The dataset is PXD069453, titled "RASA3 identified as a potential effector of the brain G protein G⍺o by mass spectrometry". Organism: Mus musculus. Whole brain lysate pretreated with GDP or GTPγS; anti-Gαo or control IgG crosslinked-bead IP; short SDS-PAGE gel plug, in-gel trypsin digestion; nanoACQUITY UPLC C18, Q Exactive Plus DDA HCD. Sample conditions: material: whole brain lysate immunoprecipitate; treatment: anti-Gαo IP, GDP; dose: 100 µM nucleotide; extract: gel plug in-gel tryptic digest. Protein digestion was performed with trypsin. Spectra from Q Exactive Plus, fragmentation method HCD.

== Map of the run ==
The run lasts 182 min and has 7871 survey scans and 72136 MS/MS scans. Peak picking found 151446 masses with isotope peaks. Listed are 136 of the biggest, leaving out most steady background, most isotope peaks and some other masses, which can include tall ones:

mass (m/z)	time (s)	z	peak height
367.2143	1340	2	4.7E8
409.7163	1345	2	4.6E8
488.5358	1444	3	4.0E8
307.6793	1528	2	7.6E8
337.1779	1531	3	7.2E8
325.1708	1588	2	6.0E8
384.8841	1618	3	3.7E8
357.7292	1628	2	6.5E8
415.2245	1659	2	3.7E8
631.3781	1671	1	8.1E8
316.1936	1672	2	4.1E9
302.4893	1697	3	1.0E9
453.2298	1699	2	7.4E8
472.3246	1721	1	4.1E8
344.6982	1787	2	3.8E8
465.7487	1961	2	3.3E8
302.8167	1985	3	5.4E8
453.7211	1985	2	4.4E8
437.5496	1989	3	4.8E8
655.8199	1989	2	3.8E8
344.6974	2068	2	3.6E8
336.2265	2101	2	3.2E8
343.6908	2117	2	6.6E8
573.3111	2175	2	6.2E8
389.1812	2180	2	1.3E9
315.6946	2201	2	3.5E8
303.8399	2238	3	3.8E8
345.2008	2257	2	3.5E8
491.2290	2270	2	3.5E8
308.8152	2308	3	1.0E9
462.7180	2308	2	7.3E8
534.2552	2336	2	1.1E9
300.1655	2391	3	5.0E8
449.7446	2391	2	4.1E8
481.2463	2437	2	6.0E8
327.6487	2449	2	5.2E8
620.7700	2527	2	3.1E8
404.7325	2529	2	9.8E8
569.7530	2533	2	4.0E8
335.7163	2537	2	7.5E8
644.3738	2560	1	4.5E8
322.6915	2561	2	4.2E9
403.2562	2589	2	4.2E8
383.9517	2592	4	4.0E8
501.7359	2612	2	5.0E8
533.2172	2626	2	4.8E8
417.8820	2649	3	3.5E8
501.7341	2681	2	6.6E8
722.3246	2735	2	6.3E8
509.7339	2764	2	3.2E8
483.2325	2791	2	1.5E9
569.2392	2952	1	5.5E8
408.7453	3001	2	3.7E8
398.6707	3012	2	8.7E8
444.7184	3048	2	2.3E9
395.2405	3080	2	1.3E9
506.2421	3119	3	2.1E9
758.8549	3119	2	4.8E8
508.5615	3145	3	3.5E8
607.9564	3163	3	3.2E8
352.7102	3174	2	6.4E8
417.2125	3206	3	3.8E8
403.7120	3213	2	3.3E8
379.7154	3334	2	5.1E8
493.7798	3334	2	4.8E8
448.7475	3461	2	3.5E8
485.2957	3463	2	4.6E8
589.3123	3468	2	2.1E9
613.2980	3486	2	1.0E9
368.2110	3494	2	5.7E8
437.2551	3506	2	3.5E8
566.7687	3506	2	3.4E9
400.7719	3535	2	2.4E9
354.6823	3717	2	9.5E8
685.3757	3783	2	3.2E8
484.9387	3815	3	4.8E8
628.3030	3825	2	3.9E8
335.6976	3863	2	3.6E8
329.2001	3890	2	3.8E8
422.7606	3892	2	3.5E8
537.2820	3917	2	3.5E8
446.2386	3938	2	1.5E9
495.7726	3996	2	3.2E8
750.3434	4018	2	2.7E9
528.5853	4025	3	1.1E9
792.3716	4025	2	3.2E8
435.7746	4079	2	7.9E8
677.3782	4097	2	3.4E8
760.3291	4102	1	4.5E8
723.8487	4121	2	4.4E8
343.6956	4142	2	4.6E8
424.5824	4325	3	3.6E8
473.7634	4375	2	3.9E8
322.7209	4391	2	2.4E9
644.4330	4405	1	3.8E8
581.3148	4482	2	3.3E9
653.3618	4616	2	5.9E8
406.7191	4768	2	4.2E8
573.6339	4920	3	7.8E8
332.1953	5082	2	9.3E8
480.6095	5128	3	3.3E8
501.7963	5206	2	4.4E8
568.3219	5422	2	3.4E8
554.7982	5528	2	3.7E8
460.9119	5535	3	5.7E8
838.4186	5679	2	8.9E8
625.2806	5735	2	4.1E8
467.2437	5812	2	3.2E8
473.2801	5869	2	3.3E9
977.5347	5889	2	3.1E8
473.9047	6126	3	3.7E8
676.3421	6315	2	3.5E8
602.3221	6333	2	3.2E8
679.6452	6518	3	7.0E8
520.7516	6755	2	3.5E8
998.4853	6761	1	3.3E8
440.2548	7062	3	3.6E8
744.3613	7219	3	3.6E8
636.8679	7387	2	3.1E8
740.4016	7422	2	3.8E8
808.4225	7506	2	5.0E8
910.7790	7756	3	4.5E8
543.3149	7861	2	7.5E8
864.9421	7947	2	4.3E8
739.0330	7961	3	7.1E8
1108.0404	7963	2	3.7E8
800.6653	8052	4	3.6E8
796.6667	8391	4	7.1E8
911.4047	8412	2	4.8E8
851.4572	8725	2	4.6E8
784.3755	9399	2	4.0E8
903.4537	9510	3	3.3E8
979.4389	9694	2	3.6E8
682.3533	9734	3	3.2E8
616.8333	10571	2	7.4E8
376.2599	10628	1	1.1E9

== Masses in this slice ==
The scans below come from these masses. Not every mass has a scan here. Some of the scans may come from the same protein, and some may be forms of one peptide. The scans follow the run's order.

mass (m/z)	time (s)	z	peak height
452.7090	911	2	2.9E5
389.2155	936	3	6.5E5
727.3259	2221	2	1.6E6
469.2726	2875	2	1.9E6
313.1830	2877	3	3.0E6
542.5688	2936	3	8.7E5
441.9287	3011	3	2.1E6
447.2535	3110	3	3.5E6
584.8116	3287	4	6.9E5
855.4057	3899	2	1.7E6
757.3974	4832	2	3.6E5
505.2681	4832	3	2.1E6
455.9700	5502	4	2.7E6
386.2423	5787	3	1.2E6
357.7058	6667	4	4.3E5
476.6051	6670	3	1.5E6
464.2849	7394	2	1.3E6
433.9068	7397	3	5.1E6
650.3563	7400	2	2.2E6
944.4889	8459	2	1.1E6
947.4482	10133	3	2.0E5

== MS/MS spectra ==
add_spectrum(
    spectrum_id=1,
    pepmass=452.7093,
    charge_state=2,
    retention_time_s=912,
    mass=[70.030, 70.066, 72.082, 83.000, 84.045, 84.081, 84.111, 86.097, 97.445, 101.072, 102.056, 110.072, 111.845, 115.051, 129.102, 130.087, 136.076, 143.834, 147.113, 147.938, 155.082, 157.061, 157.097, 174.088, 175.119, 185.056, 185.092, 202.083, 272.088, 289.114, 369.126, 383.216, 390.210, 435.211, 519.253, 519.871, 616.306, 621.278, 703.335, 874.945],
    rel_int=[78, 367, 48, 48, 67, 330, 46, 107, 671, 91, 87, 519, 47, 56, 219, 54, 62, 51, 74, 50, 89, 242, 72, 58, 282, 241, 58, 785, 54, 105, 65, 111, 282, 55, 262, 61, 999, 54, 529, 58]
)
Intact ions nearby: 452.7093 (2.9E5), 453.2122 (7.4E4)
Assignment: SNSPENTR (secure)
Fragment annotation: [(175.119, "y(1) +R"), (390.210, "y(3) +NT"), (519.253, "y(4) +E"), (616.306, "y(5) +P"), (703.335, "y(6) +S"), (202.083, "b(2) +SN"), (289.114, "b(3) +S"), (185.056, "b(2)-NH3"), (272.088, "b(3)-NH3"), (174.088, "a(2)"), (157.097, "internal-SP-CO"), (185.092, "internal-SP"), (70.066, "imm P"), (84.045, "imm E-H2O"), (102.056, "imm E")]

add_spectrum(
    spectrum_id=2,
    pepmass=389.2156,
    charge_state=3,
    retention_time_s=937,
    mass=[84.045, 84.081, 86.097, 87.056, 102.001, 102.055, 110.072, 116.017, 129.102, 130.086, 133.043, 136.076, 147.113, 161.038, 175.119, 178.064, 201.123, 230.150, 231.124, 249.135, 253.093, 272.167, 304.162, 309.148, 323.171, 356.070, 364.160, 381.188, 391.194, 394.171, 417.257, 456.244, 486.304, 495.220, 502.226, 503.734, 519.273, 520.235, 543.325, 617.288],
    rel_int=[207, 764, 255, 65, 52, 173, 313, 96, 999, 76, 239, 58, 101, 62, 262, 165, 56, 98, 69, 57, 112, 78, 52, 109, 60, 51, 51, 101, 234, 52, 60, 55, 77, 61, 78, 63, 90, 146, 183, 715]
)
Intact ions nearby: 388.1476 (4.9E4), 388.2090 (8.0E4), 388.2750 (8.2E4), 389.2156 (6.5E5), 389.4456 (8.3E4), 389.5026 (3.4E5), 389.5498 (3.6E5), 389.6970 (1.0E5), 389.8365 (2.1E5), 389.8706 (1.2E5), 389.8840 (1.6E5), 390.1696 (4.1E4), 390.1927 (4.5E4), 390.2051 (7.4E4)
Assignment: KHDLEGPNKK (secure)
Fragment annotation: [(147.113, "y(1) +K"), (486.304, "y(4) +PNK"), (543.325, "y(5) +G"), (272.167, "y(5)^2"), (519.273, "y(9)^2"), (381.188, "b(3) +KHD"), (129.102, "y(1)-H2O"), (130.086, "y(1)-NH3"), (249.135, "b(2)-NH3"), (364.160, "b(3)-NH3"), (495.220, "internal-HDLE"), (84.045, "imm E-H2O"), (84.081, "imm K-NH3"), (86.097, "imm L/I"), (87.056, "imm N"), (102.055, "imm E"), (110.072, "imm H")]

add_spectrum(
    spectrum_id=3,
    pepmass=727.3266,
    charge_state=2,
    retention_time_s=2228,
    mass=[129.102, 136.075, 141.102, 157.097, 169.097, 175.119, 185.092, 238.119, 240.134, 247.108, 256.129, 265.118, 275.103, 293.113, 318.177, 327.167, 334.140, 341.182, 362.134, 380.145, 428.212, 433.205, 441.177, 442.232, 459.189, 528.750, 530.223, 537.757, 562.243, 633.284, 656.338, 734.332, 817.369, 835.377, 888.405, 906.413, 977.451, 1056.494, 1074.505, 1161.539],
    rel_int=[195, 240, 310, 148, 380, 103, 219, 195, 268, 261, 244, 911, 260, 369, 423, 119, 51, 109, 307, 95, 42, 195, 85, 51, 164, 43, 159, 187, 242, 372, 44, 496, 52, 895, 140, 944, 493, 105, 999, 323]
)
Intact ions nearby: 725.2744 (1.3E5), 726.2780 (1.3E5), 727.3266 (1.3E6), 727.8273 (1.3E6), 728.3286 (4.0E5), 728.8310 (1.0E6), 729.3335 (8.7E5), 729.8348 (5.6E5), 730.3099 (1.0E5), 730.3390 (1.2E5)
Assignment: EYSPAATTAEN[Deamidated]GGGK (secure)
Fragment annotation: [(318.177, "y(4)"), (433.205, "y(5) +N[Deamidated]"), (562.243, "y(6) +E"), (633.284, "y(7) +A"), (734.332, "y(8) +T"), (835.377, "y(9) +T"), (906.413, "y(10) +A"), (977.451, "y(11) +A"), (1074.505, "y(12) +P"), (537.757, "y(12)^2"), (1161.539, "y(13) +S"), (293.113, "b(2) +EY"), (380.145, "b(3) +S"), (129.102, "y(1)-H2O"), (817.369, "y(9)-H2O"), (888.405, "y(10)-H2O"), (1056.494, "y(12)-H2O"), (528.750, "y(12)-H2O^2"), (275.103, "b(2)-H2O"), (362.134, "b(3)-H2O"), (459.189, "b(4)-H2O"), (530.223, "b(5)-H2O"), (265.118, "a(2)"), (141.102, "internal-PA-CO"), (157.097, "internal-SP-CO"), (169.097, "internal-PA"), (185.092, "internal-SP"), (238.119, "internal-SPA-H2O"), (240.134, "internal-PAA"), (256.129, "internal-SPA"), (327.167, "internal-SPAA"), (341.182, "internal-PAAT"), (442.232, "internal-PAATT"), (136.075, "imm Y")]

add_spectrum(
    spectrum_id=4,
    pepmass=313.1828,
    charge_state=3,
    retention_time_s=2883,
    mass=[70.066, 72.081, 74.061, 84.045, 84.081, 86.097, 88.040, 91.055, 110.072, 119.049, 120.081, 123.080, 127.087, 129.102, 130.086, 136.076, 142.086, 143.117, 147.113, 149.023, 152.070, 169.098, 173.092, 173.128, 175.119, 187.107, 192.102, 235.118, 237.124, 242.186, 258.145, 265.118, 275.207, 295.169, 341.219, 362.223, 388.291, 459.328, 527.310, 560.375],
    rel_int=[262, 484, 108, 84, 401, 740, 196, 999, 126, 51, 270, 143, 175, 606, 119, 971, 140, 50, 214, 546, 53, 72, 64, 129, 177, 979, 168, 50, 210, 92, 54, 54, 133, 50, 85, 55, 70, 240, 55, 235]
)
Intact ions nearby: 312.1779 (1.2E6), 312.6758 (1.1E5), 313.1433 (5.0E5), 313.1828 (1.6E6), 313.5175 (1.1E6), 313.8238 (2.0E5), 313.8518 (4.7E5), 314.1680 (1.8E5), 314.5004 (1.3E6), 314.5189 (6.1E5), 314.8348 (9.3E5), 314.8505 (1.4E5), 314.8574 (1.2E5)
Assignment: DVYTALKK (secure)
Fragment annotation: [(147.113, "y(1) +K"), (74.061, "y(1)^2"), (275.207, "y(2) +K"), (388.291, "y(3) +L"), (459.328, "y(4) +A"), (560.375, "y(5) +T"), (362.223, "y(6)^2 +Y"), (129.102, "y(1)-H2O"), (130.086, "y(1)-NH3"), (88.040, "a(1)"), (187.107, "a(2)"), (173.092, "internal-TA"), (237.124, "internal-YT-CO"), (242.186, "internal-LK"), (265.118, "internal-YT"), (72.081, "imm V"), (84.081, "imm K-NH3"), (86.097, "imm L/I"), (136.076, "imm Y")]

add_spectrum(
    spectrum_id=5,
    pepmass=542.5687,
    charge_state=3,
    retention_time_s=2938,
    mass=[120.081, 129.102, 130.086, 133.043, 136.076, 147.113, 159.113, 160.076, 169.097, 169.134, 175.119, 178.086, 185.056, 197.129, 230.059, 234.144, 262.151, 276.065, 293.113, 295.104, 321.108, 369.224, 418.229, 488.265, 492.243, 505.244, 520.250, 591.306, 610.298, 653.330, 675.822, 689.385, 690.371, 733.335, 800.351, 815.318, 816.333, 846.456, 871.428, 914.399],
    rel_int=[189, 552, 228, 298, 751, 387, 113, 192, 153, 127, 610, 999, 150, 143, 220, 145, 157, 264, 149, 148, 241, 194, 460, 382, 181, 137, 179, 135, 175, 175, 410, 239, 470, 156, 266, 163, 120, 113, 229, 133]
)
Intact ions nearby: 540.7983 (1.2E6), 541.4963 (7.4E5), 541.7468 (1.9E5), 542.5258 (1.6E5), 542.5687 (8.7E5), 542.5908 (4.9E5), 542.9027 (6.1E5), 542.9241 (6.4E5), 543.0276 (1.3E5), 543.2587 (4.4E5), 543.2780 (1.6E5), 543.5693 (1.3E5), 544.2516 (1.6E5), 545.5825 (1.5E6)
Assignment: C[Carbamidomethyl]DMEDERVVSTER (secure)
Fragment annotation: [(175.119, "y(1) +R"), (492.243, "y(4) +STE"), (591.306, "y(5) +V"), (690.371, "y(6) +V"), (488.265, "y(8)^2 +ER"), (610.298, "y(10)^2 +ED"), (675.822, "y(11)^2 +M"), (733.335, "y(12)^2 +D"), (276.065, "b(2) +C[Carbamidomethyl]D"), (133.043, "a(1)")]

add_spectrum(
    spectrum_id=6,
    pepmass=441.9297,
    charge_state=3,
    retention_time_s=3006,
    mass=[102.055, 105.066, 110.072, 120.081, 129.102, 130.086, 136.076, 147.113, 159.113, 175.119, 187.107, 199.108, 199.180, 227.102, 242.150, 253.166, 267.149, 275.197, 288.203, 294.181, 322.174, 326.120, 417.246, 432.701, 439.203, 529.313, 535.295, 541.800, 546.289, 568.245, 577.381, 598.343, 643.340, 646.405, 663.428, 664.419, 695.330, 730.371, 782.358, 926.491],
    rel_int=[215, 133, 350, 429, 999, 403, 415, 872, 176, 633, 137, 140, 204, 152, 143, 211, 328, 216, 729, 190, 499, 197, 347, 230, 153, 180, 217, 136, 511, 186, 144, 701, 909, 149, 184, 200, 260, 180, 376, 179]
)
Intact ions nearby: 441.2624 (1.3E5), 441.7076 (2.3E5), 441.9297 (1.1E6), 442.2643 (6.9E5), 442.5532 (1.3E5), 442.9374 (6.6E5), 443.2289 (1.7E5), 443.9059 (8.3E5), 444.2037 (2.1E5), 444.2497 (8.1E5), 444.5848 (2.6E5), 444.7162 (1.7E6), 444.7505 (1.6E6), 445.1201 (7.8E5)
Assignment: KLRPVSPEEIR (secure)
Fragment annotation: [(175.119, "y(1) +R"), (288.203, "y(2) +I"), (417.246, "y(3) +E"), (546.289, "y(4) +E"), (643.340, "y(5) +P"), (322.174, "y(5)^2"), (730.371, "y(6) +S"), (926.491, "y(8) +PV"), (541.800, "y(9)^2 +R"), (598.343, "y(10)^2 +L"), (577.381, "b(5)-NH3"), (663.428, "b(6)-H2O"), (664.419, "b(6)-NH3"), (159.113, "internal-VS-CO"), (187.107, "internal-VS"), (199.108, "internal-PE-CO"), (227.102, "internal-PE"), (102.055, "imm E")]

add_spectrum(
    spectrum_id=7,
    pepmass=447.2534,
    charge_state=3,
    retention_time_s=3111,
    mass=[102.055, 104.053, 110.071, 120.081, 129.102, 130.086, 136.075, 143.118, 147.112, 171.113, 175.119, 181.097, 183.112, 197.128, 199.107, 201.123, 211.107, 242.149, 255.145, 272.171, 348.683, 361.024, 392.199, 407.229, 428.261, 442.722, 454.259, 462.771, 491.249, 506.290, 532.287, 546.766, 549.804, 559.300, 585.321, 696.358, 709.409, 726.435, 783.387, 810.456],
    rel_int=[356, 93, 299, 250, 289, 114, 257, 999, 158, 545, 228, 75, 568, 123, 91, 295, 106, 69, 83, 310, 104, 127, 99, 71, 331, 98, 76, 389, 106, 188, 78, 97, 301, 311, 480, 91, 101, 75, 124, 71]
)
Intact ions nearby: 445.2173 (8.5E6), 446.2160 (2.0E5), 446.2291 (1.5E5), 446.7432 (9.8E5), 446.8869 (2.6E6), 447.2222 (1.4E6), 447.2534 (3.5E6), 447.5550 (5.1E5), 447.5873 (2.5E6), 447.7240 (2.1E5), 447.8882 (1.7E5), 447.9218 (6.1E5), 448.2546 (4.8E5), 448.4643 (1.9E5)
Assignment: GLASSPTGGALRPR (secure)
Fragment annotation: [(175.119, "y(1) +R"), (272.171, "y(2) +P"), (726.435, "y(7)"), (462.771, "y(9)^2 +PT"), (506.290, "y(10)^2 +S"), (549.804, "y(11)^2 +S"), (585.321, "y(12)^2 +A"), (171.113, "b(2) +GL"), (242.149, "b(3) +A"), (255.145, "y(2)-NH3"), (709.409, "y(7)-NH3"), (810.456, "y(8)-NH3"), (454.259, "y(9)-NH3^2"), (143.118, "a(2)"), (181.097, "internal-PT-H2O"), (199.107, "internal-PT")]

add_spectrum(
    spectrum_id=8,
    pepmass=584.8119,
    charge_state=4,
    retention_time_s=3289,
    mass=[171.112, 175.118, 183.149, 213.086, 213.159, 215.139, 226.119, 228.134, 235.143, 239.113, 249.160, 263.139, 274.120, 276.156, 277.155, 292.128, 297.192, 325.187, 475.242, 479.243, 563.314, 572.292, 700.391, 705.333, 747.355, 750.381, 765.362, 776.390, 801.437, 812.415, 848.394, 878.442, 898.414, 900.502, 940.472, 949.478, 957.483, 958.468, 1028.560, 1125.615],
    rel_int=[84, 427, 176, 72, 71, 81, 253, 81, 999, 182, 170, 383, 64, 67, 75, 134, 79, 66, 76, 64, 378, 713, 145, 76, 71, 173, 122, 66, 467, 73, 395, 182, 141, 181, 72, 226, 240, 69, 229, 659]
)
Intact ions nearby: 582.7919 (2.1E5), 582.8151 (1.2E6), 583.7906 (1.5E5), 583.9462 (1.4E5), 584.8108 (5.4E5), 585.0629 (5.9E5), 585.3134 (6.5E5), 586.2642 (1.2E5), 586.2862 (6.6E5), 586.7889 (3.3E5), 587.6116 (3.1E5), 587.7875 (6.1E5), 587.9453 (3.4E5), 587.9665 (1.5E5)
Assignment: VYIVTHGGGQQAPGAVTKPYHR (probable)
Fragment annotation: [(175.118, "y(1) +R"), (475.242, "y(3) +YH"), (572.292, "y(4) +P"), (700.391, "y(5) +K"), (801.437, "y(6) +T"), (900.502, "y(7) +V"), (1028.560, "y(9) +GA"), (1125.615, "y(10) +P"), (563.314, "y(10)^2"), (812.415, "y(16)^2"), (263.139, "b(2) +VY"), (235.143, "a(2)"), (171.112, "internal-AV"), (213.159, "internal-IV"), (226.119, "internal-APG"), (228.134, "internal-GAV"), (239.113, "internal-TH"), (249.160, "internal-YI-CO"), (277.155, "internal-YI"), (325.187, "internal-PGAV")]

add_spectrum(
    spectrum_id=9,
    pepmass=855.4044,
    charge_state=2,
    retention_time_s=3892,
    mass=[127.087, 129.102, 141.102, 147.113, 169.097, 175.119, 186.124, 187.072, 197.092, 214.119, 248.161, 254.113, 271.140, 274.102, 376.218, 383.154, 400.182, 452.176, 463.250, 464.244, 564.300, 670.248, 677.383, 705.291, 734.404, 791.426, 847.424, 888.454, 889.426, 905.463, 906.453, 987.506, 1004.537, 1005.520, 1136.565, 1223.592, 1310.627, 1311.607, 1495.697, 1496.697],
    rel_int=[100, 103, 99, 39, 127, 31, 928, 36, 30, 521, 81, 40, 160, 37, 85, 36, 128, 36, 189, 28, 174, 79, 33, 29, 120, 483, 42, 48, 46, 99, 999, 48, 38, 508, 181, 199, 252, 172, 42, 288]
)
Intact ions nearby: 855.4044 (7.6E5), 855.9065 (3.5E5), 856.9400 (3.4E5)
Assignment: NVGESSMVN[Deamidated]GGLTSQTK (secure)
Fragment annotation: [(147.113, "y(1) +K"), (248.161, "y(2) +T"), (376.218, "y(3) +Q"), (463.250, "y(4) +S"), (564.300, "y(5) +T"), (677.383, "y(6) +L"), (734.404, "y(7) +G"), (791.426, "y(8) +G"), (906.453, "y(9) +N[Deamidated]"), (1005.520, "y(10) +V"), (1136.565, "y(11) +M"), (1223.592, "y(12) +S"), (1310.627, "y(13) +S"), (1496.697, "y(15) +GE"), (214.119, "b(2) +NV"), (271.140, "b(3) +G"), (400.182, "b(4) +E"), (705.291, "b(7) +SSM"), (129.102, "y(1)-H2O"), (889.426, "y(9)-NH3"), (987.506, "y(10)-H2O"), (197.092, "b(2)-NH3"), (254.113, "b(3)-NH3"), (383.154, "b(4)-NH3"), (186.124, "a(2)"), (187.072, "internal-GE"), (274.102, "internal-GES")]

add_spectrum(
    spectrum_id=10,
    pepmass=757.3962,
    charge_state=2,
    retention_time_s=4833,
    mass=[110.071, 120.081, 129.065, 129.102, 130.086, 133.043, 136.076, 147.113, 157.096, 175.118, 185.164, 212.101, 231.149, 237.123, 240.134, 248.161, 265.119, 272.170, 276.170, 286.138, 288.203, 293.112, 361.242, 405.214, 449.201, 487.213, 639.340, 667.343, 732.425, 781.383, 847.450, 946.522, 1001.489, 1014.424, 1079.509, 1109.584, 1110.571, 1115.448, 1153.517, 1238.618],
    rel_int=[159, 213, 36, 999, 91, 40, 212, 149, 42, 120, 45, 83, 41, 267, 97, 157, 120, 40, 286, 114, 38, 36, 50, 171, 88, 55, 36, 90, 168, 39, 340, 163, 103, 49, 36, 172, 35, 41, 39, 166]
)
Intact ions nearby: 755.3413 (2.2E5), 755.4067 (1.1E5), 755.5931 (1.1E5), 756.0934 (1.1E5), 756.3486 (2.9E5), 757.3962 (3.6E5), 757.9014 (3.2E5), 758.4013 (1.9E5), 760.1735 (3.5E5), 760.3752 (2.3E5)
Assignment: FKEYVN[Deamidated]GSNLITK (probable)
Fragment annotation: [(147.113, "y(1) +K"), (248.161, "y(2) +T"), (361.242, "y(3) +I"), (732.425, "y(7)"), (847.450, "y(8) +N[Deamidated]"), (946.522, "y(9) +V"), (1109.584, "y(10) +Y"), (1238.618, "y(11) +E"), (276.170, "b(2) +FK"), (405.214, "b(3) +E"), (667.343, "b(5) +YV"), (129.102, "y(1)-H2O"), (130.086, "y(1)-NH3"), (265.119, "internal-EY-CO"), (293.112, "internal-EY"), (120.081, "imm F"), (136.076, "imm Y")]

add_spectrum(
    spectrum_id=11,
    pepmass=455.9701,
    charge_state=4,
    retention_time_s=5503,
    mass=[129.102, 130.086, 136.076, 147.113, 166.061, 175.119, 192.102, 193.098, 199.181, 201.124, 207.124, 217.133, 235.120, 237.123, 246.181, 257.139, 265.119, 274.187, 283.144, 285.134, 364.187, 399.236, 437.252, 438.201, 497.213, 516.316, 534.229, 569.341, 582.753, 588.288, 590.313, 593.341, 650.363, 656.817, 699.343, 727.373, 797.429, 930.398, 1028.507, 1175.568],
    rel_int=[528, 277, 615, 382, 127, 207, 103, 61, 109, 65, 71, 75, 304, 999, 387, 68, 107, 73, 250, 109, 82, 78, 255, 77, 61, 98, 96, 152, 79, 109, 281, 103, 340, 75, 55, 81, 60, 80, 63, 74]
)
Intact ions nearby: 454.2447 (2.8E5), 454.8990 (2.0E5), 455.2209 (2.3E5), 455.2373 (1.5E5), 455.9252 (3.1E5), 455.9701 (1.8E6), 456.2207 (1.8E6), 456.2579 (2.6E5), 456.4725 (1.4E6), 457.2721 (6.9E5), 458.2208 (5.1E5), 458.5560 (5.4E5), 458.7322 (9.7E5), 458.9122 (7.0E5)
Assignment: TYFPHFDVSHGSAQ[Deamidated]VK (probable)
Fragment annotation: [(147.113, "y(1) +K"), (246.181, "y(2) +V"), (590.313, "y(6)"), (727.373, "y(7) +H"), (364.187, "y(7)^2"), (1028.507, "y(10) +DVS"), (1175.568, "y(11) +F"), (588.288, "y(11)^2"), (656.817, "y(12)^2 +H"), (265.119, "b(2) +TY"), (129.102, "y(1)-H2O"), (130.086, "y(1)-NH3"), (237.123, "a(2)"), (207.124, "internal-PH-CO"), (235.120, "internal-PH"), (257.139, "internal-HF-CO"), (285.134, "internal-HF"), (497.213, "internal-PHFD"), (136.076, "imm Y")]

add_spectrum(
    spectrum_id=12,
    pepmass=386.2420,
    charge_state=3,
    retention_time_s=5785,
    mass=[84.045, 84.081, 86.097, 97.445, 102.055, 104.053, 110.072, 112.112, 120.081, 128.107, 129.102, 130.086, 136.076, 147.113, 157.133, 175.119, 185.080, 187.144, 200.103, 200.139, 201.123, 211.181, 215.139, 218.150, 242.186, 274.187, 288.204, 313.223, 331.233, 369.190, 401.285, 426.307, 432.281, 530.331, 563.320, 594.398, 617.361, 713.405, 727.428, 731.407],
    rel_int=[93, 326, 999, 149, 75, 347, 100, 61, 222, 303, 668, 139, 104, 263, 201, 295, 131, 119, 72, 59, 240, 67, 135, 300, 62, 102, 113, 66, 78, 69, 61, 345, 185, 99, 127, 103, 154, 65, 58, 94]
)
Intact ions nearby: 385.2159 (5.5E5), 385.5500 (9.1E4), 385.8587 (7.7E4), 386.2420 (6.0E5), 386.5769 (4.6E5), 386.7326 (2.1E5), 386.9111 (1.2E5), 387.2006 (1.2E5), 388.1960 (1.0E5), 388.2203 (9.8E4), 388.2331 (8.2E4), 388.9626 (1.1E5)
Assignment: ALKIPAMTIAK (secure)
Fragment annotation: [(147.113, "y(1) +K"), (218.150, "y(2) +A"), (331.233, "y(3) +I"), (432.281, "y(4) +T"), (563.320, "y(5) +M"), (731.407, "y(7) +PA"), (313.223, "b(3) +ALK"), (426.307, "b(4) +I"), (594.398, "b(6) +PA"), (129.102, "y(1)-H2O"), (130.086, "y(1)-NH3"), (200.139, "y(2)-H2O"), (201.123, "y(2)-NH3"), (713.405, "y(7)-H2O"), (157.133, "a(2)"), (187.144, "internal-TI-CO"), (215.139, "internal-TI"), (242.186, "internal-LK"), (84.081, "imm K-NH3"), (86.097, "imm L/I"), (104.053, "imm M")]

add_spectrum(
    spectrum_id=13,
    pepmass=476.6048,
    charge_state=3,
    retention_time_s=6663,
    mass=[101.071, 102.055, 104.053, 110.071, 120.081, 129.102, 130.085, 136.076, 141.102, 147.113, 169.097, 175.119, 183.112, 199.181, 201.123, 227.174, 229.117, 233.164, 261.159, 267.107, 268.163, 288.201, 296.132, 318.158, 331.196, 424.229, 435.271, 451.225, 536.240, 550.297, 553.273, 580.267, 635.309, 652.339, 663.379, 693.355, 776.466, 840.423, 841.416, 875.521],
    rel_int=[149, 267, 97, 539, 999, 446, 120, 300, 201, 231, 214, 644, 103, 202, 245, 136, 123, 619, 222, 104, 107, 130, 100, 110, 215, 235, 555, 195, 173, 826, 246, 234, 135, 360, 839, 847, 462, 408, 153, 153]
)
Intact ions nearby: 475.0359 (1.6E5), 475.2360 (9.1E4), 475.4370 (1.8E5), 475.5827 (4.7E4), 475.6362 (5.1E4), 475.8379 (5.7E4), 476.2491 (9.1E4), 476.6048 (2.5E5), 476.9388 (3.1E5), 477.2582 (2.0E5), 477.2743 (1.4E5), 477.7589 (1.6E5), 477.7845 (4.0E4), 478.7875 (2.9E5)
Assignment: KSAHEVILDFIR (secure)
Fragment annotation: [(175.119, "y(1) +R"), (288.201, "y(2) +I"), (435.271, "y(3) +F"), (550.297, "y(4) +D"), (663.379, "y(5) +L"), (776.466, "y(6) +I"), (424.229, "b(4)"), (553.273, "b(5) +E"), (652.339, "b(6) +V"), (536.240, "b(5)-NH3"), (635.309, "b(6)-NH3"), (318.158, "b(6)-NH3^2"), (199.181, "internal-IL-CO"), (201.123, "internal-EV-CO"), (227.174, "internal-IL"), (229.117, "internal-EV"), (233.164, "internal-FI-CO"), (261.159, "internal-FI"), (267.107, "internal-HE"), (296.132, "internal-SAH"), (102.055, "imm E"), (110.071, "imm H"), (120.081, "imm F")]

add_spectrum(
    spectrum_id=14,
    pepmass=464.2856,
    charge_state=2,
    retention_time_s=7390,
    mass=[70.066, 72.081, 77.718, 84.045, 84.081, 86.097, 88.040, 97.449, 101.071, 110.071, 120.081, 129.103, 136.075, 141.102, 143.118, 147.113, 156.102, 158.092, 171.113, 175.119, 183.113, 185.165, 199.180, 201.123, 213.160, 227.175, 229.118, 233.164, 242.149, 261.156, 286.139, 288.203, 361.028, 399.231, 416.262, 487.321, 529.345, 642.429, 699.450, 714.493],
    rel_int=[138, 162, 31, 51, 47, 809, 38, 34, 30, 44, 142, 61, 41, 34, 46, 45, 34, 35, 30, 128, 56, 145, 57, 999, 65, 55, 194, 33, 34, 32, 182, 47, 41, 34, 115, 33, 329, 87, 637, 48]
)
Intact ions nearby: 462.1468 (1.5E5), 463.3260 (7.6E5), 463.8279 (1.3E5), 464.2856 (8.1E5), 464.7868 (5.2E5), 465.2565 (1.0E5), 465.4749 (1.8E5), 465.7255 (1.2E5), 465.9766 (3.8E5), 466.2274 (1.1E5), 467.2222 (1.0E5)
Assignment: DLGLLQLR (secure)
Fragment annotation: [(175.119, "y(1) +R"), (288.203, "y(2) +L"), (416.262, "y(3) +Q"), (529.345, "y(4) +L"), (642.429, "y(5) +L"), (699.450, "y(6) +G"), (229.118, "b(2) +DL"), (286.139, "b(3) +G"), (158.092, "y(1)-NH3"), (88.040, "a(1)"), (201.123, "a(2)"), (143.118, "internal-LG-CO"), (171.113, "internal-LG"), (199.180, "internal-LL-CO"), (227.175, "internal-LL"), (242.149, "internal-LQ"), (84.045, "imm Q-NH3"), (86.097, "imm L/I"), (101.071, "imm Q")]

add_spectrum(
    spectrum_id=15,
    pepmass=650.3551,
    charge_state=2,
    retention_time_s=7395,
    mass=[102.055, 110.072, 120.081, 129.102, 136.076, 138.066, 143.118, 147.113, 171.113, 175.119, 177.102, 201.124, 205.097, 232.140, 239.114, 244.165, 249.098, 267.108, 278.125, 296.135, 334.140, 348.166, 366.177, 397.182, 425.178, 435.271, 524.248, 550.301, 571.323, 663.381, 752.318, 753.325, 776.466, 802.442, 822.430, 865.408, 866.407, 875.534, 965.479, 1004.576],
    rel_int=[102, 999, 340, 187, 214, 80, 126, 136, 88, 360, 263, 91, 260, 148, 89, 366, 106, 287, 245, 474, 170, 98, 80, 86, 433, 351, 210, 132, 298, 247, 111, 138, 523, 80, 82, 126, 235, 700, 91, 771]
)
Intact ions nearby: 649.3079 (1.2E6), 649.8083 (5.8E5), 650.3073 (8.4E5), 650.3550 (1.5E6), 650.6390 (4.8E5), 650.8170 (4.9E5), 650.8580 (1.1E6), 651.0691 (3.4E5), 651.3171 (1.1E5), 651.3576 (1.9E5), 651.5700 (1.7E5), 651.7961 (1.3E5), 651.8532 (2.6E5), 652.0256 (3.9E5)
Against scan 13, the neutral mass is about 128.10 Da lighter. Recurring here: that scan's y(1), y(3), y(4), y(5) and y(6). Shifted by that mass: that scan's b(4) to 296.135 (b(3) here), b(5) to 425.178 (b(4) here), b(6) to 524.248 (b(5) here).
Assignment: SAHEVILDFIR (secure)
Fragment annotation: [(175.119, "y(1) +R"), (435.271, "y(3) +FI"), (550.301, "y(4) +D"), (663.381, "y(5) +L"), (776.466, "y(6) +I"), (875.534, "y(7) +V"), (1004.576, "y(8) +E"), (571.323, "y(9)^2 +H"), (296.135, "b(3) +SAH"), (425.178, "b(4) +E"), (524.248, "b(5) +V"), (278.125, "b(3)-H2O"), (397.182, "a(4)"), (239.114, "internal-HE-CO"), (249.098, "internal-HE-H2O"), (267.108, "internal-HE"), (348.166, "internal-HEV-H2O"), (366.177, "internal-HEV"), (102.055, "imm E"), (110.072, "imm H"), (120.081, "imm F")]

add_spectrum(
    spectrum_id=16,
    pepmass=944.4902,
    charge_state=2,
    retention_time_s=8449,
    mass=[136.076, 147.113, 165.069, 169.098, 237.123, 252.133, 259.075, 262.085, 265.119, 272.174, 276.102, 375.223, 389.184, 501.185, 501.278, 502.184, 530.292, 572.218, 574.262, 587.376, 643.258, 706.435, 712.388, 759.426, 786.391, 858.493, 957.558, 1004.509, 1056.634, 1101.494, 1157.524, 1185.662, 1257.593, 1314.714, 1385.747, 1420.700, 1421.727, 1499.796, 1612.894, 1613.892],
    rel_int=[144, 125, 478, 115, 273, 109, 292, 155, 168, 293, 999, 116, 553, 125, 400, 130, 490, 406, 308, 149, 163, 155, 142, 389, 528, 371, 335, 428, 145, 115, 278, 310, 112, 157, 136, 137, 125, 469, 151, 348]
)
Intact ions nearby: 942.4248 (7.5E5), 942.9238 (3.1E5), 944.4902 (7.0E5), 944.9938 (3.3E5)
Assignment: M[Oxidation]QINAEEVVVGDLVEVK (secure)
Fragment annotation: [(147.113, "y(1) +K"), (375.223, "y(3) +EV"), (587.376, "y(5) +LV"), (759.426, "y(7) +GD"), (858.493, "y(8) +V"), (957.558, "y(9) +V"), (1056.634, "y(10) +V"), (1185.662, "y(11) +E"), (1314.714, "y(12) +E"), (1385.747, "y(13) +A"), (1499.796, "y(14) +N"), (1612.894, "y(15) +I"), (276.102, "b(2) +M[Oxidation]Q"), (389.184, "b(3) +I"), (574.262, "b(5) +NA"), (259.075, "b(2)-NH3")]

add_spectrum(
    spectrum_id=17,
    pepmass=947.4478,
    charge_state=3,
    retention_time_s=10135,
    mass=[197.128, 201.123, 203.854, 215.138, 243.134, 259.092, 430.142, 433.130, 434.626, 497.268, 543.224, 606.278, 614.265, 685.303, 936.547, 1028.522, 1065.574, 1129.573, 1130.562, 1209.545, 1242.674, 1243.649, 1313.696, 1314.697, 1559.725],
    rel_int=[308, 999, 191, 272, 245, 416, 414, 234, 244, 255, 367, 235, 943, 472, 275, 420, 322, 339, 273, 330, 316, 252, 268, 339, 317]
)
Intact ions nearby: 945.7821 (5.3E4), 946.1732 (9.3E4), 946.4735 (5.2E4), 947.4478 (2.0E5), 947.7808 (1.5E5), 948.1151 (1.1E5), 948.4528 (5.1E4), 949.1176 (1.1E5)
Assignment: SLEEFC[Carbamidomethyl]YPVEC[Carbamidomethyl]LALTVEEVM[Oxidation]HIR (probable)
Fragment annotation: [(1028.522, "y(8)"), (1129.573, "y(9) +T"), (1242.674, "y(10) +L"), (1313.696, "y(11) +A"), (201.123, "b(2) +SL"), (606.278, "b(5) +EEF"), (1065.574, "y(9)-CH4SO"), (1314.697, "y(11) 13C")]

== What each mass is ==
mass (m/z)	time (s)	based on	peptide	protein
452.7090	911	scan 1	SNSPENTR	Plppr4
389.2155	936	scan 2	KHDLEGPNKK	Sptb
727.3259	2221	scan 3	EYSPAATTAEN[Deamidated]GGGK	Atp1a2
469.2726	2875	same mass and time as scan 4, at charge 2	DVYTALKK	Spire1 (or a close relative)
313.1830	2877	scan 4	DVYTALKK	Spire1 (or a close relative)
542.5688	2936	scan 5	C[Carbamidomethyl]DMEDERVVSTER	Rab3c
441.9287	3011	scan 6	KLRPVSPEEIR	Spire1
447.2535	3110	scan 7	GLASSPTGGALRPR	Prrt3
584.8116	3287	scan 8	VYIVTHGGGQQAPGAVTKPYHR	Sipa1l2
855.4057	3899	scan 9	NVGESSMVN[Deamidated]GGLTSQTK	Spire1
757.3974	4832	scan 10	FKEYVN[Deamidated]GSNLITK	Srgap3
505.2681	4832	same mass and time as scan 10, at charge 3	FKEYVN[Deamidated]GSNLITK	Srgap3
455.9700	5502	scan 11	TYFPHFDVSHGSAQ[Deamidated]VK	Hba (or a close relative)
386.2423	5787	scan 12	ALKIPAMTIAK	Hspd1
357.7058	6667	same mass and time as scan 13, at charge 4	KSAHEVILDFIR	Spire1
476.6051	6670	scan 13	KSAHEVILDFIR	Spire1
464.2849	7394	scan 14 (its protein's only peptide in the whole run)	DLGLLQLR	Ttc39b (rests on one peptide)
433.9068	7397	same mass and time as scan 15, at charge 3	SAHEVILDFIR	Spire1
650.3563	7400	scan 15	SAHEVILDFIR	Spire1
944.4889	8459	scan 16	M[Oxidation]QINAEEVVVGDLVEVK	Atp1a2
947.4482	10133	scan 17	SLEEFC[Carbamidomethyl]YPVEC[Carbamidomethyl]LALTVEEVM[Oxidation]HIR	Spire1

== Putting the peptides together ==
- Scans 3 and 16: 2 peptides of Sodium/potassium-transporting ATPase subunit alpha-2 (Atp1a2, Q6PIE5). These scans cover residues 8-22 and 176-192 of its 1020 residues.
- Scans 4, 6, 9, 13, 15 and 17: 6 peptides of Protein spire homolog 1 (Spire1, Q52KF3). These scans cover residues 177-188, 224-234, 261-277, 387-409 and 425-432 of its 598 residues. 1 of the peptides could also come from a close relative.